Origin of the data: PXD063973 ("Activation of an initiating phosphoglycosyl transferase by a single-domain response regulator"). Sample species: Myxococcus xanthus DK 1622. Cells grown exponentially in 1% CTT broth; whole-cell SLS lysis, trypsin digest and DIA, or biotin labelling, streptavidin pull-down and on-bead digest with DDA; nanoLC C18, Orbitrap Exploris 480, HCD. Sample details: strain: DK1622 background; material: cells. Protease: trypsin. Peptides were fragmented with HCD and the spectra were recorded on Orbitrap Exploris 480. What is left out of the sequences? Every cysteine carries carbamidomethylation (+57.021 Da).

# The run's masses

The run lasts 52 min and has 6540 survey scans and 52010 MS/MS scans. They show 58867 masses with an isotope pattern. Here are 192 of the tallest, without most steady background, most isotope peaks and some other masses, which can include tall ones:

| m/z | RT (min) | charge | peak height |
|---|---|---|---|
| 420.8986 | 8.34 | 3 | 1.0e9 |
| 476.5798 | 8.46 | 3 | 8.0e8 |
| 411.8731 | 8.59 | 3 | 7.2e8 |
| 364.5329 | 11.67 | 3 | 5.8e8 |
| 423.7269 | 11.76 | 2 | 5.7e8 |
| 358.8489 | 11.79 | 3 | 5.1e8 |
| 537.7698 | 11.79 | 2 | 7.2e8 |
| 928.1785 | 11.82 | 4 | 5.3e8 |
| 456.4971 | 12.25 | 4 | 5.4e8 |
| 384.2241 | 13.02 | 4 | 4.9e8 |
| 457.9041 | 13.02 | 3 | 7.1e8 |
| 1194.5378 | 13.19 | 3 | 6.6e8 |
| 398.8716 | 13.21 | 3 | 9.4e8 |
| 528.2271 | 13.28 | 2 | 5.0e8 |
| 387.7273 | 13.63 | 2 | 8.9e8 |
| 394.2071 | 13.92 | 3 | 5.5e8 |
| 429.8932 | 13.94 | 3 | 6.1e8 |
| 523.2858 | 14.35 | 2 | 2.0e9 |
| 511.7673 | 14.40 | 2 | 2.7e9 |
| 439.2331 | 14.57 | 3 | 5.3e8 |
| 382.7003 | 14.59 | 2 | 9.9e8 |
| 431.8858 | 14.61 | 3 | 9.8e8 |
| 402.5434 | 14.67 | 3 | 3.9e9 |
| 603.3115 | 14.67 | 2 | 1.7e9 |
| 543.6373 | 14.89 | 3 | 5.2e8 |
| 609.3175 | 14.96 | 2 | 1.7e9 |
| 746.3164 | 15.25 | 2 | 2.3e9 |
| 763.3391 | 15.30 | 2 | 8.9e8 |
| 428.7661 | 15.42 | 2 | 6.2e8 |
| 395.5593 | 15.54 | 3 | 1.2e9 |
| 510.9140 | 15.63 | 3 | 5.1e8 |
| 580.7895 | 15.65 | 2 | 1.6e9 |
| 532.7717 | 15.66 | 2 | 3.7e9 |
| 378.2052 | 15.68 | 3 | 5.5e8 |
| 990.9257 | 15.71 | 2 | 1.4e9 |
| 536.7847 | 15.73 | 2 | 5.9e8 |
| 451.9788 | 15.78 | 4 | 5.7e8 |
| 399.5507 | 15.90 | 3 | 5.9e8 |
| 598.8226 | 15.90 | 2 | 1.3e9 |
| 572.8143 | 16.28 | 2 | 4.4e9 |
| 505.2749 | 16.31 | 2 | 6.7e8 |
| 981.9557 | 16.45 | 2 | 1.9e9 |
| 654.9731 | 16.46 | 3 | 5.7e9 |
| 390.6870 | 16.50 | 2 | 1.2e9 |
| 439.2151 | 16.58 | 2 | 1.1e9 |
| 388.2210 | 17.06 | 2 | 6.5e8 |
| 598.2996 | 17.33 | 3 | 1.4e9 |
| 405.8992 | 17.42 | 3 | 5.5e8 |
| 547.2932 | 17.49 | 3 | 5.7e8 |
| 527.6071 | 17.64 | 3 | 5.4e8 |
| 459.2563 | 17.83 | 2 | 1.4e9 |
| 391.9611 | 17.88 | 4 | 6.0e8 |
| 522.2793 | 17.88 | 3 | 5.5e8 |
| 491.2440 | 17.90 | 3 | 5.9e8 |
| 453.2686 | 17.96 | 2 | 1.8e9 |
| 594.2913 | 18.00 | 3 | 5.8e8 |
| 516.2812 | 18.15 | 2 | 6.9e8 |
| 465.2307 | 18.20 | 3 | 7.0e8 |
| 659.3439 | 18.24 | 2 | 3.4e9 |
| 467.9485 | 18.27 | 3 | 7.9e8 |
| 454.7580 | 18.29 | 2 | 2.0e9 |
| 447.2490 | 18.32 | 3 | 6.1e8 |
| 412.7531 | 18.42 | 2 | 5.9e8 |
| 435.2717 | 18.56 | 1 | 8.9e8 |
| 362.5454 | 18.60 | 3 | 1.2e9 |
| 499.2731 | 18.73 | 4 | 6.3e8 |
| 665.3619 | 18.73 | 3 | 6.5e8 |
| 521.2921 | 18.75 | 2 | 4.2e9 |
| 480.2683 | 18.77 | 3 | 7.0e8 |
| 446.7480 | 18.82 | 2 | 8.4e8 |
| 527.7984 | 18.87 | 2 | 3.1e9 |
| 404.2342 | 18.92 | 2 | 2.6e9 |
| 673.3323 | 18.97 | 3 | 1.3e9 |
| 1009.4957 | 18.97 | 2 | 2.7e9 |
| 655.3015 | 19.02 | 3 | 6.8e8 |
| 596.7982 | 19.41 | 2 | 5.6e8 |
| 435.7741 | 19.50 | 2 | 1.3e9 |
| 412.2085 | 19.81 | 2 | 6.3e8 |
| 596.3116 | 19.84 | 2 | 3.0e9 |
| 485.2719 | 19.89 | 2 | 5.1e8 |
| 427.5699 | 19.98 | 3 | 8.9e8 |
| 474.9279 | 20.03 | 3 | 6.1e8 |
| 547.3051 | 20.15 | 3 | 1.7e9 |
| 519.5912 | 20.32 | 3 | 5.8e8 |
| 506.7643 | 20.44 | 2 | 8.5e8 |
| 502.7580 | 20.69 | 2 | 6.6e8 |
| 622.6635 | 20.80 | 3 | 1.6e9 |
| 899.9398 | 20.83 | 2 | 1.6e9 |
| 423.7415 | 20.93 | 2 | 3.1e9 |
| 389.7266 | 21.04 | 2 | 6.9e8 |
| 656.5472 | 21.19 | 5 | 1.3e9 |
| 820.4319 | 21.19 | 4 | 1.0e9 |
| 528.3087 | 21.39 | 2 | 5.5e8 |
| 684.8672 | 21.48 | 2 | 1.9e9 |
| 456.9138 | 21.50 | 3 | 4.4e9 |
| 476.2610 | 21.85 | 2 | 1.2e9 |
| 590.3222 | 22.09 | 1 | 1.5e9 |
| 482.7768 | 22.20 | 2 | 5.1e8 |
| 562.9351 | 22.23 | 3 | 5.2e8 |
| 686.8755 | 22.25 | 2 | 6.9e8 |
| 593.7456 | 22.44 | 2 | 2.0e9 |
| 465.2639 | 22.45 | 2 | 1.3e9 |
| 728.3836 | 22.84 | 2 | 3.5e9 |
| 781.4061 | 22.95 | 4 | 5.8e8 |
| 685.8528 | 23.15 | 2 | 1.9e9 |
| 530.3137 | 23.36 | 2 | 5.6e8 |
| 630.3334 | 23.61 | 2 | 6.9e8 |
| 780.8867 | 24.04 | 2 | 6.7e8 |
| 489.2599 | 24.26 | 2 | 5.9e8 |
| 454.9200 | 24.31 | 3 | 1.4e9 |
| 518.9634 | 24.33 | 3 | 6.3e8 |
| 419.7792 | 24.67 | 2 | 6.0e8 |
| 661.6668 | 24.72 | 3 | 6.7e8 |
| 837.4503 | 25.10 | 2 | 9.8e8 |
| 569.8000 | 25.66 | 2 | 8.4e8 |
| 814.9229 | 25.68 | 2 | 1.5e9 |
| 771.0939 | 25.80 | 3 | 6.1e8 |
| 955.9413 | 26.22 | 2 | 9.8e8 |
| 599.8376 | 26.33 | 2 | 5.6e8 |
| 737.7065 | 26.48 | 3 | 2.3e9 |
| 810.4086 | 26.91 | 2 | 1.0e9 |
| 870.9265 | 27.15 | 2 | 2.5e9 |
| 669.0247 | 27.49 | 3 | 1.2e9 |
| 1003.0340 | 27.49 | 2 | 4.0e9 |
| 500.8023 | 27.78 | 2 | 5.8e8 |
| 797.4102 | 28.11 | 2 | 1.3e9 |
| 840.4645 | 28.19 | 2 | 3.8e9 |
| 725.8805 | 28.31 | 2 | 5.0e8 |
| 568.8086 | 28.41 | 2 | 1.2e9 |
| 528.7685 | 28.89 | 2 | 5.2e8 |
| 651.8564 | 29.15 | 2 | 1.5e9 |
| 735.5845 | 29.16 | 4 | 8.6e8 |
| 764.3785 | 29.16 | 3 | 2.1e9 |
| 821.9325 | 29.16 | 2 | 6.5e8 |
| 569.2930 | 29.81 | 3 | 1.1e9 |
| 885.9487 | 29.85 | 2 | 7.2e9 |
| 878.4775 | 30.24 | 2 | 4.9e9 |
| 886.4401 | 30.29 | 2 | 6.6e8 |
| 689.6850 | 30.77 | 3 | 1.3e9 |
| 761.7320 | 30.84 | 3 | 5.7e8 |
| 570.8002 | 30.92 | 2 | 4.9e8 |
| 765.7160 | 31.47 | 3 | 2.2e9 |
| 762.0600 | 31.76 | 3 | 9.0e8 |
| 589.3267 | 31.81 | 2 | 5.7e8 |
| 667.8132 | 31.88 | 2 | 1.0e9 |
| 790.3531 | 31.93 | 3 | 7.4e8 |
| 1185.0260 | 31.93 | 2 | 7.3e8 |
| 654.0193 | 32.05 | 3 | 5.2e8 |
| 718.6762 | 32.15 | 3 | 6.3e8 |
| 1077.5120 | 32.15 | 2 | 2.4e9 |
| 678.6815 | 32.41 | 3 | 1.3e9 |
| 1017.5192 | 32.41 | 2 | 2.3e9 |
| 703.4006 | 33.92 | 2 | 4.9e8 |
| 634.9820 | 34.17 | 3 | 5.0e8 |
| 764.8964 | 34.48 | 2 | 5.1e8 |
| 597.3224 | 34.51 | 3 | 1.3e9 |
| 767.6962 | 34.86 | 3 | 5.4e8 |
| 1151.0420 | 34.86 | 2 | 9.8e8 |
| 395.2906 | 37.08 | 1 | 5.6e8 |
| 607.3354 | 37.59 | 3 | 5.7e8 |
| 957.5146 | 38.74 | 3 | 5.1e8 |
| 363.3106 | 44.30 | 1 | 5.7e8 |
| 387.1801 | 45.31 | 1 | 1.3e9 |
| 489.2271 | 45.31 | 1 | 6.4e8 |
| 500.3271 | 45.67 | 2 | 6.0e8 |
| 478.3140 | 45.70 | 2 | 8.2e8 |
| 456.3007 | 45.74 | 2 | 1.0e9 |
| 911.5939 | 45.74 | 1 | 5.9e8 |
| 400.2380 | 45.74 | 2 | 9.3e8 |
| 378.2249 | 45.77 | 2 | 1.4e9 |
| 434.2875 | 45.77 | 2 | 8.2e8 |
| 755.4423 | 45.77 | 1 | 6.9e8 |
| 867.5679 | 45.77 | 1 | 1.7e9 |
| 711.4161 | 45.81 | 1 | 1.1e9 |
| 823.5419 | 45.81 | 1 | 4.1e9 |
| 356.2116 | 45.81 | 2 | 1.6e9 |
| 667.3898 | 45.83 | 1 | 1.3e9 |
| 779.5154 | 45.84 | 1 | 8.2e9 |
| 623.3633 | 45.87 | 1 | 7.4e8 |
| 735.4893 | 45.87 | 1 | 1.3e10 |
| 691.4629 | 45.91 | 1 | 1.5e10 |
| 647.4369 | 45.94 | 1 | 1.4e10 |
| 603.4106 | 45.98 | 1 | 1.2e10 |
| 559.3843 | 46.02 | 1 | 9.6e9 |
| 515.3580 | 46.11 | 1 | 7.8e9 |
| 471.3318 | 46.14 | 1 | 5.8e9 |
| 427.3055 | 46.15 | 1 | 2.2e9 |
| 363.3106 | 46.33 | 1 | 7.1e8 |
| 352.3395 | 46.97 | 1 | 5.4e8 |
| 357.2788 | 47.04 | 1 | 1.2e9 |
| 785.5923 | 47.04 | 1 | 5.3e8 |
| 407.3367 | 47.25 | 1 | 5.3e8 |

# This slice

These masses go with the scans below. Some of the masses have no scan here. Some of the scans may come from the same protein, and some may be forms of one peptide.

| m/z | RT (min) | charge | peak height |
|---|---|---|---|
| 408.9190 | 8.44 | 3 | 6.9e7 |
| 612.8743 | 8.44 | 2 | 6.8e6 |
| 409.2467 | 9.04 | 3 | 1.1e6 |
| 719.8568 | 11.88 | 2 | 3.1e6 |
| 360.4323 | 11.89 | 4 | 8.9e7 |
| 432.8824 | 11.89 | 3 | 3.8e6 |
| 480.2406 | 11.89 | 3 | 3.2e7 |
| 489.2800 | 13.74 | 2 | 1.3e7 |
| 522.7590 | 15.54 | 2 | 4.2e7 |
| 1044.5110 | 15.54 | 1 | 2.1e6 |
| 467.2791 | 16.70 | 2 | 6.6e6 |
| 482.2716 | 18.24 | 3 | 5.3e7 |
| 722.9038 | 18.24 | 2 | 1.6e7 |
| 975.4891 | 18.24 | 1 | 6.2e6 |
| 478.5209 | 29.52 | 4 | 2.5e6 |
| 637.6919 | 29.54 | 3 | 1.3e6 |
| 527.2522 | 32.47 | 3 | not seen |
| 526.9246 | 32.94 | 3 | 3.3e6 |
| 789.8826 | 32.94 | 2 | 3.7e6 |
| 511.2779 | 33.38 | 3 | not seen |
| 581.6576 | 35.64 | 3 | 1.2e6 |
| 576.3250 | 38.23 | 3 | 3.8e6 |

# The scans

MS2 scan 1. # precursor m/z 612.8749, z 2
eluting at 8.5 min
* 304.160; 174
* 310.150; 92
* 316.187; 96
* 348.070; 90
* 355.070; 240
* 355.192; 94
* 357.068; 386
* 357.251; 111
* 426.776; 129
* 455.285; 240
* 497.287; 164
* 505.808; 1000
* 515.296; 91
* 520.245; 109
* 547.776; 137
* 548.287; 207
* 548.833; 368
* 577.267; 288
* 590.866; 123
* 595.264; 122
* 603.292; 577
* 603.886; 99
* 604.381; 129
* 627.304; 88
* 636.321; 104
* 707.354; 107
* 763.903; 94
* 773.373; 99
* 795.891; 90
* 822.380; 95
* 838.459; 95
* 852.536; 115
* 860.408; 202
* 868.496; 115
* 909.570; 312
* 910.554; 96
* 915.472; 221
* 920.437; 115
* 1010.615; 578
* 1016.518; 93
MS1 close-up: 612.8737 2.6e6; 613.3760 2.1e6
Ions assigned: 316.19 b3+; 355.19 b4-H2O+; 357.25 y3+; 426.78 y7++; 455.29 y8++; 505.81 y9++; 852.54 y7+; 868.50 b8+; 909.57 y8+; 1010.62 y9+
Peptide: TITGPNKRPLK, probability 90%

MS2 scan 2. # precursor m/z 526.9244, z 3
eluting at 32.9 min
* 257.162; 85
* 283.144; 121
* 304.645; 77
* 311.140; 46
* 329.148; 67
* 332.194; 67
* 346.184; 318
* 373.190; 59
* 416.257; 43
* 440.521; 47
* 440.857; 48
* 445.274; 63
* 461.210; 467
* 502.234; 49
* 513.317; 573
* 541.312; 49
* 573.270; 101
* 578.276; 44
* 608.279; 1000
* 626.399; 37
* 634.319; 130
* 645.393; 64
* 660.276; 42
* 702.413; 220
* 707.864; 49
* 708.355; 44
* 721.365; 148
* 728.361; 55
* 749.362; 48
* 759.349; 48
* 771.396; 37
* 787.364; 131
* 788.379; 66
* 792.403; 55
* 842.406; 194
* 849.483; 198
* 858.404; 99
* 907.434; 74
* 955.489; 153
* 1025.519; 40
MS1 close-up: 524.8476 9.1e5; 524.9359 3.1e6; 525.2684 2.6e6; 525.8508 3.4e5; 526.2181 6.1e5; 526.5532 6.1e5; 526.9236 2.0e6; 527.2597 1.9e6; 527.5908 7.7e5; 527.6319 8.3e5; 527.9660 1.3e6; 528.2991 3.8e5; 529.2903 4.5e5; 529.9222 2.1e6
Ions assigned: 304.65 y5++; 329.15 internal QEA; 346.18 y3+; 373.19 b3+; 461.21 y4+; 502.23 b4+; 573.27 b5+; 608.28 y5+; 721.37 y6+; 787.36 b7+; 792.40 y7+; 858.40 b8+; 907.43 y8+
Peptide: MLQEAVDALFDNGR, probability 99%

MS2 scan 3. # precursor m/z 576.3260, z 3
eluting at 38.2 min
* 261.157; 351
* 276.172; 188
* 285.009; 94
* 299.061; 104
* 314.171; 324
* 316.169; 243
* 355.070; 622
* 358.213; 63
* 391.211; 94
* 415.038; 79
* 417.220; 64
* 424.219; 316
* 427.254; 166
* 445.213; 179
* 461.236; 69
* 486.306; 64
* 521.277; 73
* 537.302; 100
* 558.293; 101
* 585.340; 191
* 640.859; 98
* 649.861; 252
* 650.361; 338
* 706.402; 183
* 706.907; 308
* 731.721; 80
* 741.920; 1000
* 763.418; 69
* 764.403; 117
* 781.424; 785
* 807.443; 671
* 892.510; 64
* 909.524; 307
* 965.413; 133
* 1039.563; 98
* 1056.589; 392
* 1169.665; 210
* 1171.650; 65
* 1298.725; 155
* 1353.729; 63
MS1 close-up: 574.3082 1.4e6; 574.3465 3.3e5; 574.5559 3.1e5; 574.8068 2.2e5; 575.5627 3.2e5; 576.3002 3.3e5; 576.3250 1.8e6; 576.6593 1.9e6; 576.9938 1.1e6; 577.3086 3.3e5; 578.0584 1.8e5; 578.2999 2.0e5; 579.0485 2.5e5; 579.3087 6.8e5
Ions assigned: 261.16 y2+; 276.17 internal FK; 314.17 internal ALE; 316.17 b3+; 358.21 internal PFI; 391.21 y6++; 424.22 y3+; 427.25 internal ALEL; 445.21 internal MALE; 486.31 internal LFKP; 521.28 internal PFIY; 537.30 y4+; 558.29 b5+; 585.34 y9++; 640.86 y10-H2O++; 649.86 y10++; 650.36 y10++ isotope; 706.40 y11++; 706.91 y11++ isotope; 741.92 y12++; 764.40 y6-NH3+; 781.42 y6+; 807.44 y13++; 909.52 y7+; 1039.56 y8-NH3+; 1056.59 y8+; 1169.67 y9+; 1298.73 y10+
Peptide: IMALELFKPFIYNK, probability 99%

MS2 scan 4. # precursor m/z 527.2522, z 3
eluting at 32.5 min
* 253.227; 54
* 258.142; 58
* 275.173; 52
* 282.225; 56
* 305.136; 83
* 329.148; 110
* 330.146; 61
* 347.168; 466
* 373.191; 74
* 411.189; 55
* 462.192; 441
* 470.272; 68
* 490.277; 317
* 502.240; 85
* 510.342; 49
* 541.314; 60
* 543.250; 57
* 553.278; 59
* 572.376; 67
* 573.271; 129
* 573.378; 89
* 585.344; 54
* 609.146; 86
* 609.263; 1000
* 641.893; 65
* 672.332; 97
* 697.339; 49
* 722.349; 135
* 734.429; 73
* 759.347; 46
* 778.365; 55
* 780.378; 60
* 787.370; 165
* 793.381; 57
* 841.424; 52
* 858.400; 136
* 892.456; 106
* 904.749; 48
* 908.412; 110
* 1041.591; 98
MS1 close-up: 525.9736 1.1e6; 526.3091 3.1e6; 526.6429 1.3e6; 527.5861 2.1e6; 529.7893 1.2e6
Against scan 2, this peptide measures about 0.98 Da heavier. Shared peaks include scan 2's b3+, b4+, b5+, b7+ and b8+. Shifted by that mass, divided by the ion's charge: scan 2's y3+ to 347.17, y4+ to 462.19, y5+ to 609.26, y5++ to 305.14, y6+ to 722.35.
Ions assigned: 305.14 y5++; 329.15 internal QEA; 330.15 y3-NH3+; 347.17 y3+; 373.19 b3+; 462.19 y4+; 502.24 b4+; 573.27 b5+; 609.26 y5+; 672.33 b6+; 722.35 y6+; 787.37 b7+; 793.38 y7+; 858.40 b8+; 908.41 y8+
Peptide: MLQEAVDALFDN(deam)GR, probability 85%; or other, probability 15%

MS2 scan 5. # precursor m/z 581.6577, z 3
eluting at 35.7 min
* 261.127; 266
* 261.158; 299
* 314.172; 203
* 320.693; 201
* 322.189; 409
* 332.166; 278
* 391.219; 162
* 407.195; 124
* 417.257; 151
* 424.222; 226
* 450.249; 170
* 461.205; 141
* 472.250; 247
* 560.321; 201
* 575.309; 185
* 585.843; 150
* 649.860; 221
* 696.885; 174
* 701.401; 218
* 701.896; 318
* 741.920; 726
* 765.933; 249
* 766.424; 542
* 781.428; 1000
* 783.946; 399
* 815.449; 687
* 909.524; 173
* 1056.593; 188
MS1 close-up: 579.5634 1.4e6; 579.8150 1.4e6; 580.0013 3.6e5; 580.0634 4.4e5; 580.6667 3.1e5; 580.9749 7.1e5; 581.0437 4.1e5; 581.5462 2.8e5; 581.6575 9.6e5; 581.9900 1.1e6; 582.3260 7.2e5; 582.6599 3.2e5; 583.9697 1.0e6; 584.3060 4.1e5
Compared with scan 3, this peptide measures about 16.00 Da heavier. The peaks in common include scan 3's y2+, y3+, y6+, y6++, y7+, y8+ and y10++. Shifted by that mass, divided by the ion's charge: scan 3's b3+ to 332.17, y13++ to 815.45.
Ions assigned: 261.13 b2+; 261.16 y2+; 314.17 internal ALE; 332.17 b3+; 391.22 y6++; 407.20 y3-NH3+; 424.22 y3+; 649.86 y10++; 741.92 b12++; 781.43 y6+; 815.45 y13++; 909.52 y7+; 1056.59 y8+
Peptide: IM(ox)ALELFKPFIYNK, probability 99%

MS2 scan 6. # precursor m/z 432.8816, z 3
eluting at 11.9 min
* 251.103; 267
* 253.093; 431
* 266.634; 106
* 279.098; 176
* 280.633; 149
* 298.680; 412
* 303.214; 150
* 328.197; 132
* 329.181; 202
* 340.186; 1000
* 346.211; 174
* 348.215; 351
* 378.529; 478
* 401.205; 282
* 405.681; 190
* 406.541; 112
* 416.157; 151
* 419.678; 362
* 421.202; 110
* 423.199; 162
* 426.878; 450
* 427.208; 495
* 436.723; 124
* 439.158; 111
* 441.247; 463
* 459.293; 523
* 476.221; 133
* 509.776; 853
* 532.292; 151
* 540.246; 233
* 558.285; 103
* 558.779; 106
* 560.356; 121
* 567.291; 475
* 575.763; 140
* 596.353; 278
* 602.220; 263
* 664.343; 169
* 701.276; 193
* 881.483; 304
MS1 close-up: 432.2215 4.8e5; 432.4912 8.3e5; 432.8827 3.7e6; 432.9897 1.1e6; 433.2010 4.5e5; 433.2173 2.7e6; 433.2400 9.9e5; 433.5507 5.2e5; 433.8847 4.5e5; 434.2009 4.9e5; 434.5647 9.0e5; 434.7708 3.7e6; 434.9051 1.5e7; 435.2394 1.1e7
Ions assigned: 251.10 a2+; 253.09 internal DH; 279.10 b2+; 298.68 y5++; 328.20 y3-H2O+; 329.18 y3-NH3+; 340.19 y9+++; 346.21 y3+; 348.22 y6++; 378.53 y10+++; 416.16 b3+; 419.68 b7++; 423.20 internal HGEV; 426.88 precursor-H2O+++; 427.21 precursor-NH3+++; 439.16 internal DHGE; 441.25 y8++; 459.29 y4+; 476.22 b8++; 509.78 y9++; 540.25 b9++; 558.29 y10-H2O++; 558.78 y10-NH3++; 567.29 y10++; 575.76 b10++; 596.35 y5+; 602.22 b5+; 881.48 y8+
Peptide: YDHGEVHLQAK, probability 99%

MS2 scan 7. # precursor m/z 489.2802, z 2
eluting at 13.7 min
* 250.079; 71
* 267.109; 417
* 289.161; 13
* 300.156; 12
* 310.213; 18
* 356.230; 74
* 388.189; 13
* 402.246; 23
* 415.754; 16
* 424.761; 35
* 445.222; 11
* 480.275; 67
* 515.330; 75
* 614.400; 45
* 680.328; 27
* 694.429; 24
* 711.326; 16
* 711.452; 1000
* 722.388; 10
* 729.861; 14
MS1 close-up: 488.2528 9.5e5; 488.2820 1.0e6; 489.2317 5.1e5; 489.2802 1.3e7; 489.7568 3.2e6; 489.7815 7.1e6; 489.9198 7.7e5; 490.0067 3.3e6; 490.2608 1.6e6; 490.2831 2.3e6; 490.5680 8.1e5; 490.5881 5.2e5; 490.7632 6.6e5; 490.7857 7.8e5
Ions assigned: 267.11 b2+; 289.16 y2+; 310.21 internal PVL; 356.23 y6++; 402.25 y3+; 424.76 y7++; 445.22 b4-H2O+; 480.28 precursor-H2O++; 515.33 y4+; 614.40 y5+; 694.43 y6-NH3+; 711.45 y6+
Peptide: EHPVLLNR, probability 99%

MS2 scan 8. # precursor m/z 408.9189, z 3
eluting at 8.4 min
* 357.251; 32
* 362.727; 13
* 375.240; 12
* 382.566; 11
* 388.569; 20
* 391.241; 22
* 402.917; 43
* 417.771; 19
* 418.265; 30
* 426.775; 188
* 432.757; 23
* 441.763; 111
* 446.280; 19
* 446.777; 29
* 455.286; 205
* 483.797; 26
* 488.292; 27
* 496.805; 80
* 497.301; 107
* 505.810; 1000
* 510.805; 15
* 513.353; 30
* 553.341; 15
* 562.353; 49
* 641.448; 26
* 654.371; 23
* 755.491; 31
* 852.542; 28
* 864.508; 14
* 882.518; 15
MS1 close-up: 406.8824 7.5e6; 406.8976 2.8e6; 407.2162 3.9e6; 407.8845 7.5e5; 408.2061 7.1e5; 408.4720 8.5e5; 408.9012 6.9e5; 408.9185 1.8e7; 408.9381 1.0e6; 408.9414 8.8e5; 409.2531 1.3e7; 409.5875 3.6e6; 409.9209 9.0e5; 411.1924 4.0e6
The same neutral mass as scan 1, in a different charge state and at about the same time. Recurring here: that scan's y3+, y7+, y7++, y8++ and y9++.
Ions assigned: 357.25 y3+; 375.24 y10+++; 402.92 precursor-H2O+++; 418.27 y7-NH3++; 426.78 y7++; 446.78 y8-NH3++; 455.29 y8++; 496.81 y9-H2O++; 497.30 y9-NH3++; 505.81 y9++; 513.35 y4+; 553.34 y10-H2O++; 562.35 y10++; 641.45 y5+; 755.49 y6+; 852.54 y7+
Peptide: TITGPNKRPLK, probability 99%

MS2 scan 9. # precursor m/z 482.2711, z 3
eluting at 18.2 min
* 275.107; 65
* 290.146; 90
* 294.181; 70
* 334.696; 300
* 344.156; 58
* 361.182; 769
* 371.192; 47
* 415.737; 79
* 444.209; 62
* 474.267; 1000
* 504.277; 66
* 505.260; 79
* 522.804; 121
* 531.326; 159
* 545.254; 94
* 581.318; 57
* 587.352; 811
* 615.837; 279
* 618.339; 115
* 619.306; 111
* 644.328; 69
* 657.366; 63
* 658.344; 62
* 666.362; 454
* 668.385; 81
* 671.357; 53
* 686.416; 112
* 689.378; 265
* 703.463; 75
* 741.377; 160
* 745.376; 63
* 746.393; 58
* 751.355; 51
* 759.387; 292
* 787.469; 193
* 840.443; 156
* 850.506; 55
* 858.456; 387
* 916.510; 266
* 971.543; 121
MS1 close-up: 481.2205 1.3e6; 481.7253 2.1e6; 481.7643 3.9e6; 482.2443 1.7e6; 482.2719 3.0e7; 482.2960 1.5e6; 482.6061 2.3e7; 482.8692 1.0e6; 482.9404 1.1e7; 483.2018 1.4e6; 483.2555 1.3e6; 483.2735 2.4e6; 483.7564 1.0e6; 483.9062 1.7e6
Ions assigned: 290.15 y2+; 294.18 y5++; 344.16 y3-NH3+; 361.18 y3+; 371.19 b7-H2O++; 444.21 internal GEKE; 474.27 y4+; 522.80 y9++; 587.35 y5+; 615.84 y11++; 658.34 b6+; 666.36 y12++; 686.42 y6+; 741.38 b7-H2O+; 759.39 b7+; 787.47 y7+; 840.44 b8-H2O+; 858.46 b8+; 916.51 y8+; 971.54 b9+
Peptide: LTGEKETVLLADR, probability 99%

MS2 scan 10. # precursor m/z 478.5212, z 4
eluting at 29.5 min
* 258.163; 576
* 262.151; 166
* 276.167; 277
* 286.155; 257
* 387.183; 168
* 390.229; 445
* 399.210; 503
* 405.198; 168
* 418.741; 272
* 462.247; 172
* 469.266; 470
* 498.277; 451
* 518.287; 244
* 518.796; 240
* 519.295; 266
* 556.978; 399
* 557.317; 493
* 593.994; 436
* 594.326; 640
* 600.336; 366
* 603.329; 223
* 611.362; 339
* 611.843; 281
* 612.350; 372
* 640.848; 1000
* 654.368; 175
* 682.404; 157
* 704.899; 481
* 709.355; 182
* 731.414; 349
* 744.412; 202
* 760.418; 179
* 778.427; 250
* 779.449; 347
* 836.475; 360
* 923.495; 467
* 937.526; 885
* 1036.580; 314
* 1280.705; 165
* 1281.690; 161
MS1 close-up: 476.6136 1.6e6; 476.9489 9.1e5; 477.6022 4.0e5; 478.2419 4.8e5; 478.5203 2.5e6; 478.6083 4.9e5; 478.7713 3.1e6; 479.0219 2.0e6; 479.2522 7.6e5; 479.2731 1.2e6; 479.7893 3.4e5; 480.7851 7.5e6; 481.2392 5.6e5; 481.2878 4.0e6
Ions assigned: 387.18 y3-H2O+; 405.20 y3+; 462.25 y7++; 518.29 y4+; 518.80 y8++; 519.30 y12+++; 556.98 y13+++; 557.32 y13+++ isotope; 640.85 y10++; 704.90 y11++; 760.42 y6+; 778.43 y12++; 923.50 y7+; 1036.58 y8+; 1280.71 y10+
Peptide: LELFKPFIYNKLEEK, probability 99%

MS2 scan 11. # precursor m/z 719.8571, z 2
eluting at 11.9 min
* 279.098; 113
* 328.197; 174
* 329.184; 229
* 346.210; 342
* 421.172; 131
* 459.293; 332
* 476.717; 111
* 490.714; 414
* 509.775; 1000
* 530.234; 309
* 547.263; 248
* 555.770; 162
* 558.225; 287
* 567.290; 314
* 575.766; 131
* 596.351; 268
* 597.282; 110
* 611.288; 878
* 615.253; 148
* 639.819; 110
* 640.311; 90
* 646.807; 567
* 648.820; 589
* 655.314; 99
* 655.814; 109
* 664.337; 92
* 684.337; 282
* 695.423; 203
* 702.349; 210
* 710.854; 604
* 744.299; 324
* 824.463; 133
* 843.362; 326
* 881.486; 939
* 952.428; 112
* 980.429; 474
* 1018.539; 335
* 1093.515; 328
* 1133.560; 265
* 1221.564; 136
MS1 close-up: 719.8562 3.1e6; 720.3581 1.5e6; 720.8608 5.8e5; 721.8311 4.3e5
Relative to scan 6, this peptide measures about 142.08 Da heavier. The two peak together, so the shorter may have broken off the longer in the ion source. Recurring here: scan 6's y3+, y4+, y5+, y8+, y9++ and y10++. Shifted by that mass, divided by the ion's charge: that scan's b2+ to 421.17 (b4+ here), b3+ to 558.23 (b5+ here), b5+ to 744.30 (b7+ here), b7++ to 490.71 (b9++ here), b8++ to 547.26 (b10++ here).
Ions assigned: 279.10 internal YD; 328.20 y3-H2O+; 329.18 y3-NH3+; 346.21 y3+; 421.17 b4+; 459.29 y4+; 490.71 b9++; 509.78 y9++; 530.23 a5+; 547.26 b10++; 558.23 b5+; 567.29 y10++; 596.35 y5+; 611.29 b11++; 615.25 b6+; 639.82 y11-H2O++; 640.31 y11-NH3++; 646.81 b12++; 648.82 y11++; 684.34 y12++; 695.42 y6+; 710.85 precursor-H2O++; 744.30 b7+; 824.46 y7+; 843.36 b8+; 881.49 y8+; 952.43 a9+; 980.43 b9+; 1018.54 y9+; 1093.52 b10+; 1133.56 y10+; 1221.56 b11+
Peptide: AAYDHGEVHLQAK, probability 99%

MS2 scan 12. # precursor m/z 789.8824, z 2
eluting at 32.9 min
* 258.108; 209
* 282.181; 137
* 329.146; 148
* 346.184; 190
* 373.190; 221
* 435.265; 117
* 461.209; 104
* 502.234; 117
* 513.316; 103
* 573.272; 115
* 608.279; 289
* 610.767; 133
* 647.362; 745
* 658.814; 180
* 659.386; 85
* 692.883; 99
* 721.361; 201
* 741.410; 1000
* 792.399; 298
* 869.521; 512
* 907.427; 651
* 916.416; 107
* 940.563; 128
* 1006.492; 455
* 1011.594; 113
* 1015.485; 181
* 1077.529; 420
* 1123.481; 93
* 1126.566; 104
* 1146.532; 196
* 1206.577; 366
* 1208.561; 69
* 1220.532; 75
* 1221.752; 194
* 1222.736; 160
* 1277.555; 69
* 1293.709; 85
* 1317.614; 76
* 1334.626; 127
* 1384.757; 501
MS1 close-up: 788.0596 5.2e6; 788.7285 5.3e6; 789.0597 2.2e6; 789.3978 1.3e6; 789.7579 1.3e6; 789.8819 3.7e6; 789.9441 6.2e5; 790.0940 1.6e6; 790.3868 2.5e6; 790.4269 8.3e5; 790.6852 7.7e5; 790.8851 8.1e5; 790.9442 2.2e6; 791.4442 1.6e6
Same neutral mass as scan 2, in a different charge state and at about the same time. Recurring here: that scan's b4+, b5+, y3+, y4+, y5+, y6+, y7+ and y8+.
Ions assigned: 258.11 internal QE; 329.15 internal QEA; 346.18 y3+; 373.19 b3+; 461.21 y4+; 502.23 b4+; 573.27 b5+; 608.28 y5+; 658.81 y12-H2O++; 721.36 y6+; 792.40 y7+; 907.43 y8+; 1006.49 y9+; 1077.53 y10+; 1206.58 y11+; 1317.61 y12-NH3+; 1334.63 y12+
Peptide: MLQEAVDALFDNGR, probability 99%
Likely co-fragmented peptide: KLEDAGCAAVMPLAAPIGSGLGIR/3 at m/z 789.75, with 659.39 y7+; 869.52 y9+; 916.42 b9+; 1011.59 y11+; 1015.49 b10+; 1146.53 b11+

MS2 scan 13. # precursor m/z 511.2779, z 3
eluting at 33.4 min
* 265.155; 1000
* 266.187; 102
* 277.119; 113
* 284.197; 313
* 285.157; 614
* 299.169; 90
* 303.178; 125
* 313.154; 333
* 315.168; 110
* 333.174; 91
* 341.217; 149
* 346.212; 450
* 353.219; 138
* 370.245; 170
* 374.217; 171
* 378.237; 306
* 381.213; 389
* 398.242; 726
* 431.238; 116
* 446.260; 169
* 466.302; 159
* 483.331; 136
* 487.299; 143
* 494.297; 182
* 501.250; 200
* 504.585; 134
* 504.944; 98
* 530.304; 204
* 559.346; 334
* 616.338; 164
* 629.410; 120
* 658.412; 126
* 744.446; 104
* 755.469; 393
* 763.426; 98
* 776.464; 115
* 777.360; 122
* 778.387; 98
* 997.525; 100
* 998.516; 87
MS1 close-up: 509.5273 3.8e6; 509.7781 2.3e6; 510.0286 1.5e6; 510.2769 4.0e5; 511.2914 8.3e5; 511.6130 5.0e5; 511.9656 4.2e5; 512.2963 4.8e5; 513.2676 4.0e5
Ions assigned: 315.17 y3-H2O+; 333.17 y3+; 378.24 y7++; 446.26 y4+; 501.25 b5+; 559.35 y5+; 658.41 y6+; 755.47 y7+; 777.36 b7+
Peptide: LGMQAFEPVLIEGK, probability 90%

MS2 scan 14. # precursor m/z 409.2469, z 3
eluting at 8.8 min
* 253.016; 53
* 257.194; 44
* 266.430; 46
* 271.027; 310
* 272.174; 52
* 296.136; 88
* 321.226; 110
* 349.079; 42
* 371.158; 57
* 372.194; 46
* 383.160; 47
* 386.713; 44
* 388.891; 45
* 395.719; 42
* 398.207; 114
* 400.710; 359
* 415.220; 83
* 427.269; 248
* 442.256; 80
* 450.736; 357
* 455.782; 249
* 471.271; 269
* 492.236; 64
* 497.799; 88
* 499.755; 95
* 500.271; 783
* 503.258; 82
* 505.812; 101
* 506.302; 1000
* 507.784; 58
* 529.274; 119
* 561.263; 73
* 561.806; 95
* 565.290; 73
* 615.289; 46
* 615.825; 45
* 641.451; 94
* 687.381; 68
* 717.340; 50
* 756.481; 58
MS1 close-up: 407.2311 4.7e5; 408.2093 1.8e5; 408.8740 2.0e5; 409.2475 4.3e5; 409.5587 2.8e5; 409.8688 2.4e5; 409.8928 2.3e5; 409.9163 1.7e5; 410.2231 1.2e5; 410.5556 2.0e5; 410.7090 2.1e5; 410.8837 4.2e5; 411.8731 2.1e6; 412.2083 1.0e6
Against scan 1, the neutral mass is about 0.98 Da heavier. Shifted by that mass, divided by the ion's charge: that scan's y7++ to 427.27, y8++ to 455.78, y9++ to 506.30.
Ions assigned: 321.23 y5++; 371.16 internal TGPN(deam); 398.21 internal GPN(deam)K; 427.27 y7++; 455.78 y8++; 497.80 y9-NH3++; 506.30 y9++; 641.45 y5+; 756.48 y6+
Peptide: TITGPN(deam)KRPLK, probability 98%

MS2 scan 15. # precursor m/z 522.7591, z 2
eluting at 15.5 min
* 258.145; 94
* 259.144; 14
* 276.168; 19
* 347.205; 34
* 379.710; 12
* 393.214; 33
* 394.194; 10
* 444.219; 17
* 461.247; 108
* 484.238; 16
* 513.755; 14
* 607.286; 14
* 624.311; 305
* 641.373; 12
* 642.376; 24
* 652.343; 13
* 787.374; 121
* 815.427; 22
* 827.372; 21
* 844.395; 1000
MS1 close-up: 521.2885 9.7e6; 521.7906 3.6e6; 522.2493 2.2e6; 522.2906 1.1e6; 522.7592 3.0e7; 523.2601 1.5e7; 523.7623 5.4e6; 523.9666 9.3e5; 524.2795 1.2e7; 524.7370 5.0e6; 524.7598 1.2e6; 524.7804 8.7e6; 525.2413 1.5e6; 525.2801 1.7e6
Ions assigned: 258.15 b3+; 276.17 y2+; 347.21 y3+; 394.19 y6++; 444.22 y4-NH3+; 461.25 y4+; 513.76 precursor-H2O++; 607.29 y5-NH3+; 624.31 y5+; 787.37 y6+; 827.37 y7-NH3+; 844.40 y7+
Peptide: SLGYYNATR, probability 99%

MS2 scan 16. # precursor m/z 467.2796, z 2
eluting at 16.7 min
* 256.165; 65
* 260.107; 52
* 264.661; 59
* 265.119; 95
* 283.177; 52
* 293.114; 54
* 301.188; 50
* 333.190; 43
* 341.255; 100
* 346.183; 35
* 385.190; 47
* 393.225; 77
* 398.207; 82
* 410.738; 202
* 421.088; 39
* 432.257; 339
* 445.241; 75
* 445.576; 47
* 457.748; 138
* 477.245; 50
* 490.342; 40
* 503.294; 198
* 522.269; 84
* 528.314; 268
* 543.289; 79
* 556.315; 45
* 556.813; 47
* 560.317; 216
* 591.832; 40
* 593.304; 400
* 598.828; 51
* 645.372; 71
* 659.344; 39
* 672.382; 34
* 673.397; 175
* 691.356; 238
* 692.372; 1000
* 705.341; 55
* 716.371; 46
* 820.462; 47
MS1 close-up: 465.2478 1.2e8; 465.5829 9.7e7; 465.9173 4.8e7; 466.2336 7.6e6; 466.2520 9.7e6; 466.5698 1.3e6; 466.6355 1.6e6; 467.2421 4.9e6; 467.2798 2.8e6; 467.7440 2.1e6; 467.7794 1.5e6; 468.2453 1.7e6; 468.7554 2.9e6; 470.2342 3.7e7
Ions assigned: 341.26 b3+; 393.23 y3+; 410.74 y7++; 522.27 y4+; 593.30 y5+; 692.37 y6+; 820.46 y7+
Peptide: LKVAEAFR, probability 99%

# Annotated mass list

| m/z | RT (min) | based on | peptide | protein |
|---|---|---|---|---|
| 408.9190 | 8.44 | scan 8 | TITGPNKRPLK | rpoC |
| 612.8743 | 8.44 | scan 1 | TITGPNKRPLK | rpoC |
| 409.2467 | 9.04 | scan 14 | TITGPN(deam)KRPLK | rpoC |
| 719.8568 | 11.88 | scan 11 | AAYDHGEVHLQAK | rpoC |
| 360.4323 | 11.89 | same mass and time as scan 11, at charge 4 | AAYDHGEVHLQAK | rpoC |
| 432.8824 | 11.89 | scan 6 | YDHGEVHLQAK | rpoC |
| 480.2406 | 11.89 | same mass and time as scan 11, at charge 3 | AAYDHGEVHLQAK | rpoC |
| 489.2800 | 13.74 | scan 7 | EHPVLLNR | rpoC |
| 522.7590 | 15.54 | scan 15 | SLGYYNATR | rpoC |
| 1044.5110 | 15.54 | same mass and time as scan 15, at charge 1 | SLGYYNATR | rpoC |
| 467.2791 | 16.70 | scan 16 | LKVAEAFR | rpoC |
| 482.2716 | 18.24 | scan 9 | LTGEKETVLLADR | rpoC |
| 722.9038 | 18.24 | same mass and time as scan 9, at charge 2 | LTGEKETVLLADR | rpoC |
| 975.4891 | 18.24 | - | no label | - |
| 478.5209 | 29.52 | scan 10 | LELFKPFIYNKLEEK | rpoC |
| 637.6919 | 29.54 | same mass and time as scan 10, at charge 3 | LELFKPFIYNKLEEK | rpoC |
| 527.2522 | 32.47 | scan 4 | MLQEAVDALFDN(deam)GR | rpoC |
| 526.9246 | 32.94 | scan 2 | MLQEAVDALFDNGR | rpoC |
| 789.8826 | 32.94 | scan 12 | MLQEAVDALFDNGR | rpoC |
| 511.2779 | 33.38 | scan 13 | LGMQAFEPVLIEGK | rpoC |
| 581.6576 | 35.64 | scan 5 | IM(ox)ALELFKPFIYNK | rpoC |
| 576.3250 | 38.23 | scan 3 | IMALELFKPFIYNK | rpoC |

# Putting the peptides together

- Scans 1, 2, 3, 4, 5, 6, 7, 8, 9, 10, 11, 12, 13, 14, 15 and 16: 11 peptides of DNA-directed RNA polymerase subunit beta' (rpoC, Q1D7U2). These scans cover residues 222-229, 299-312, 316-326, 372-389, 419-426, 433-446, 536-548, 599-611 and 614-622 of its 1403 residues.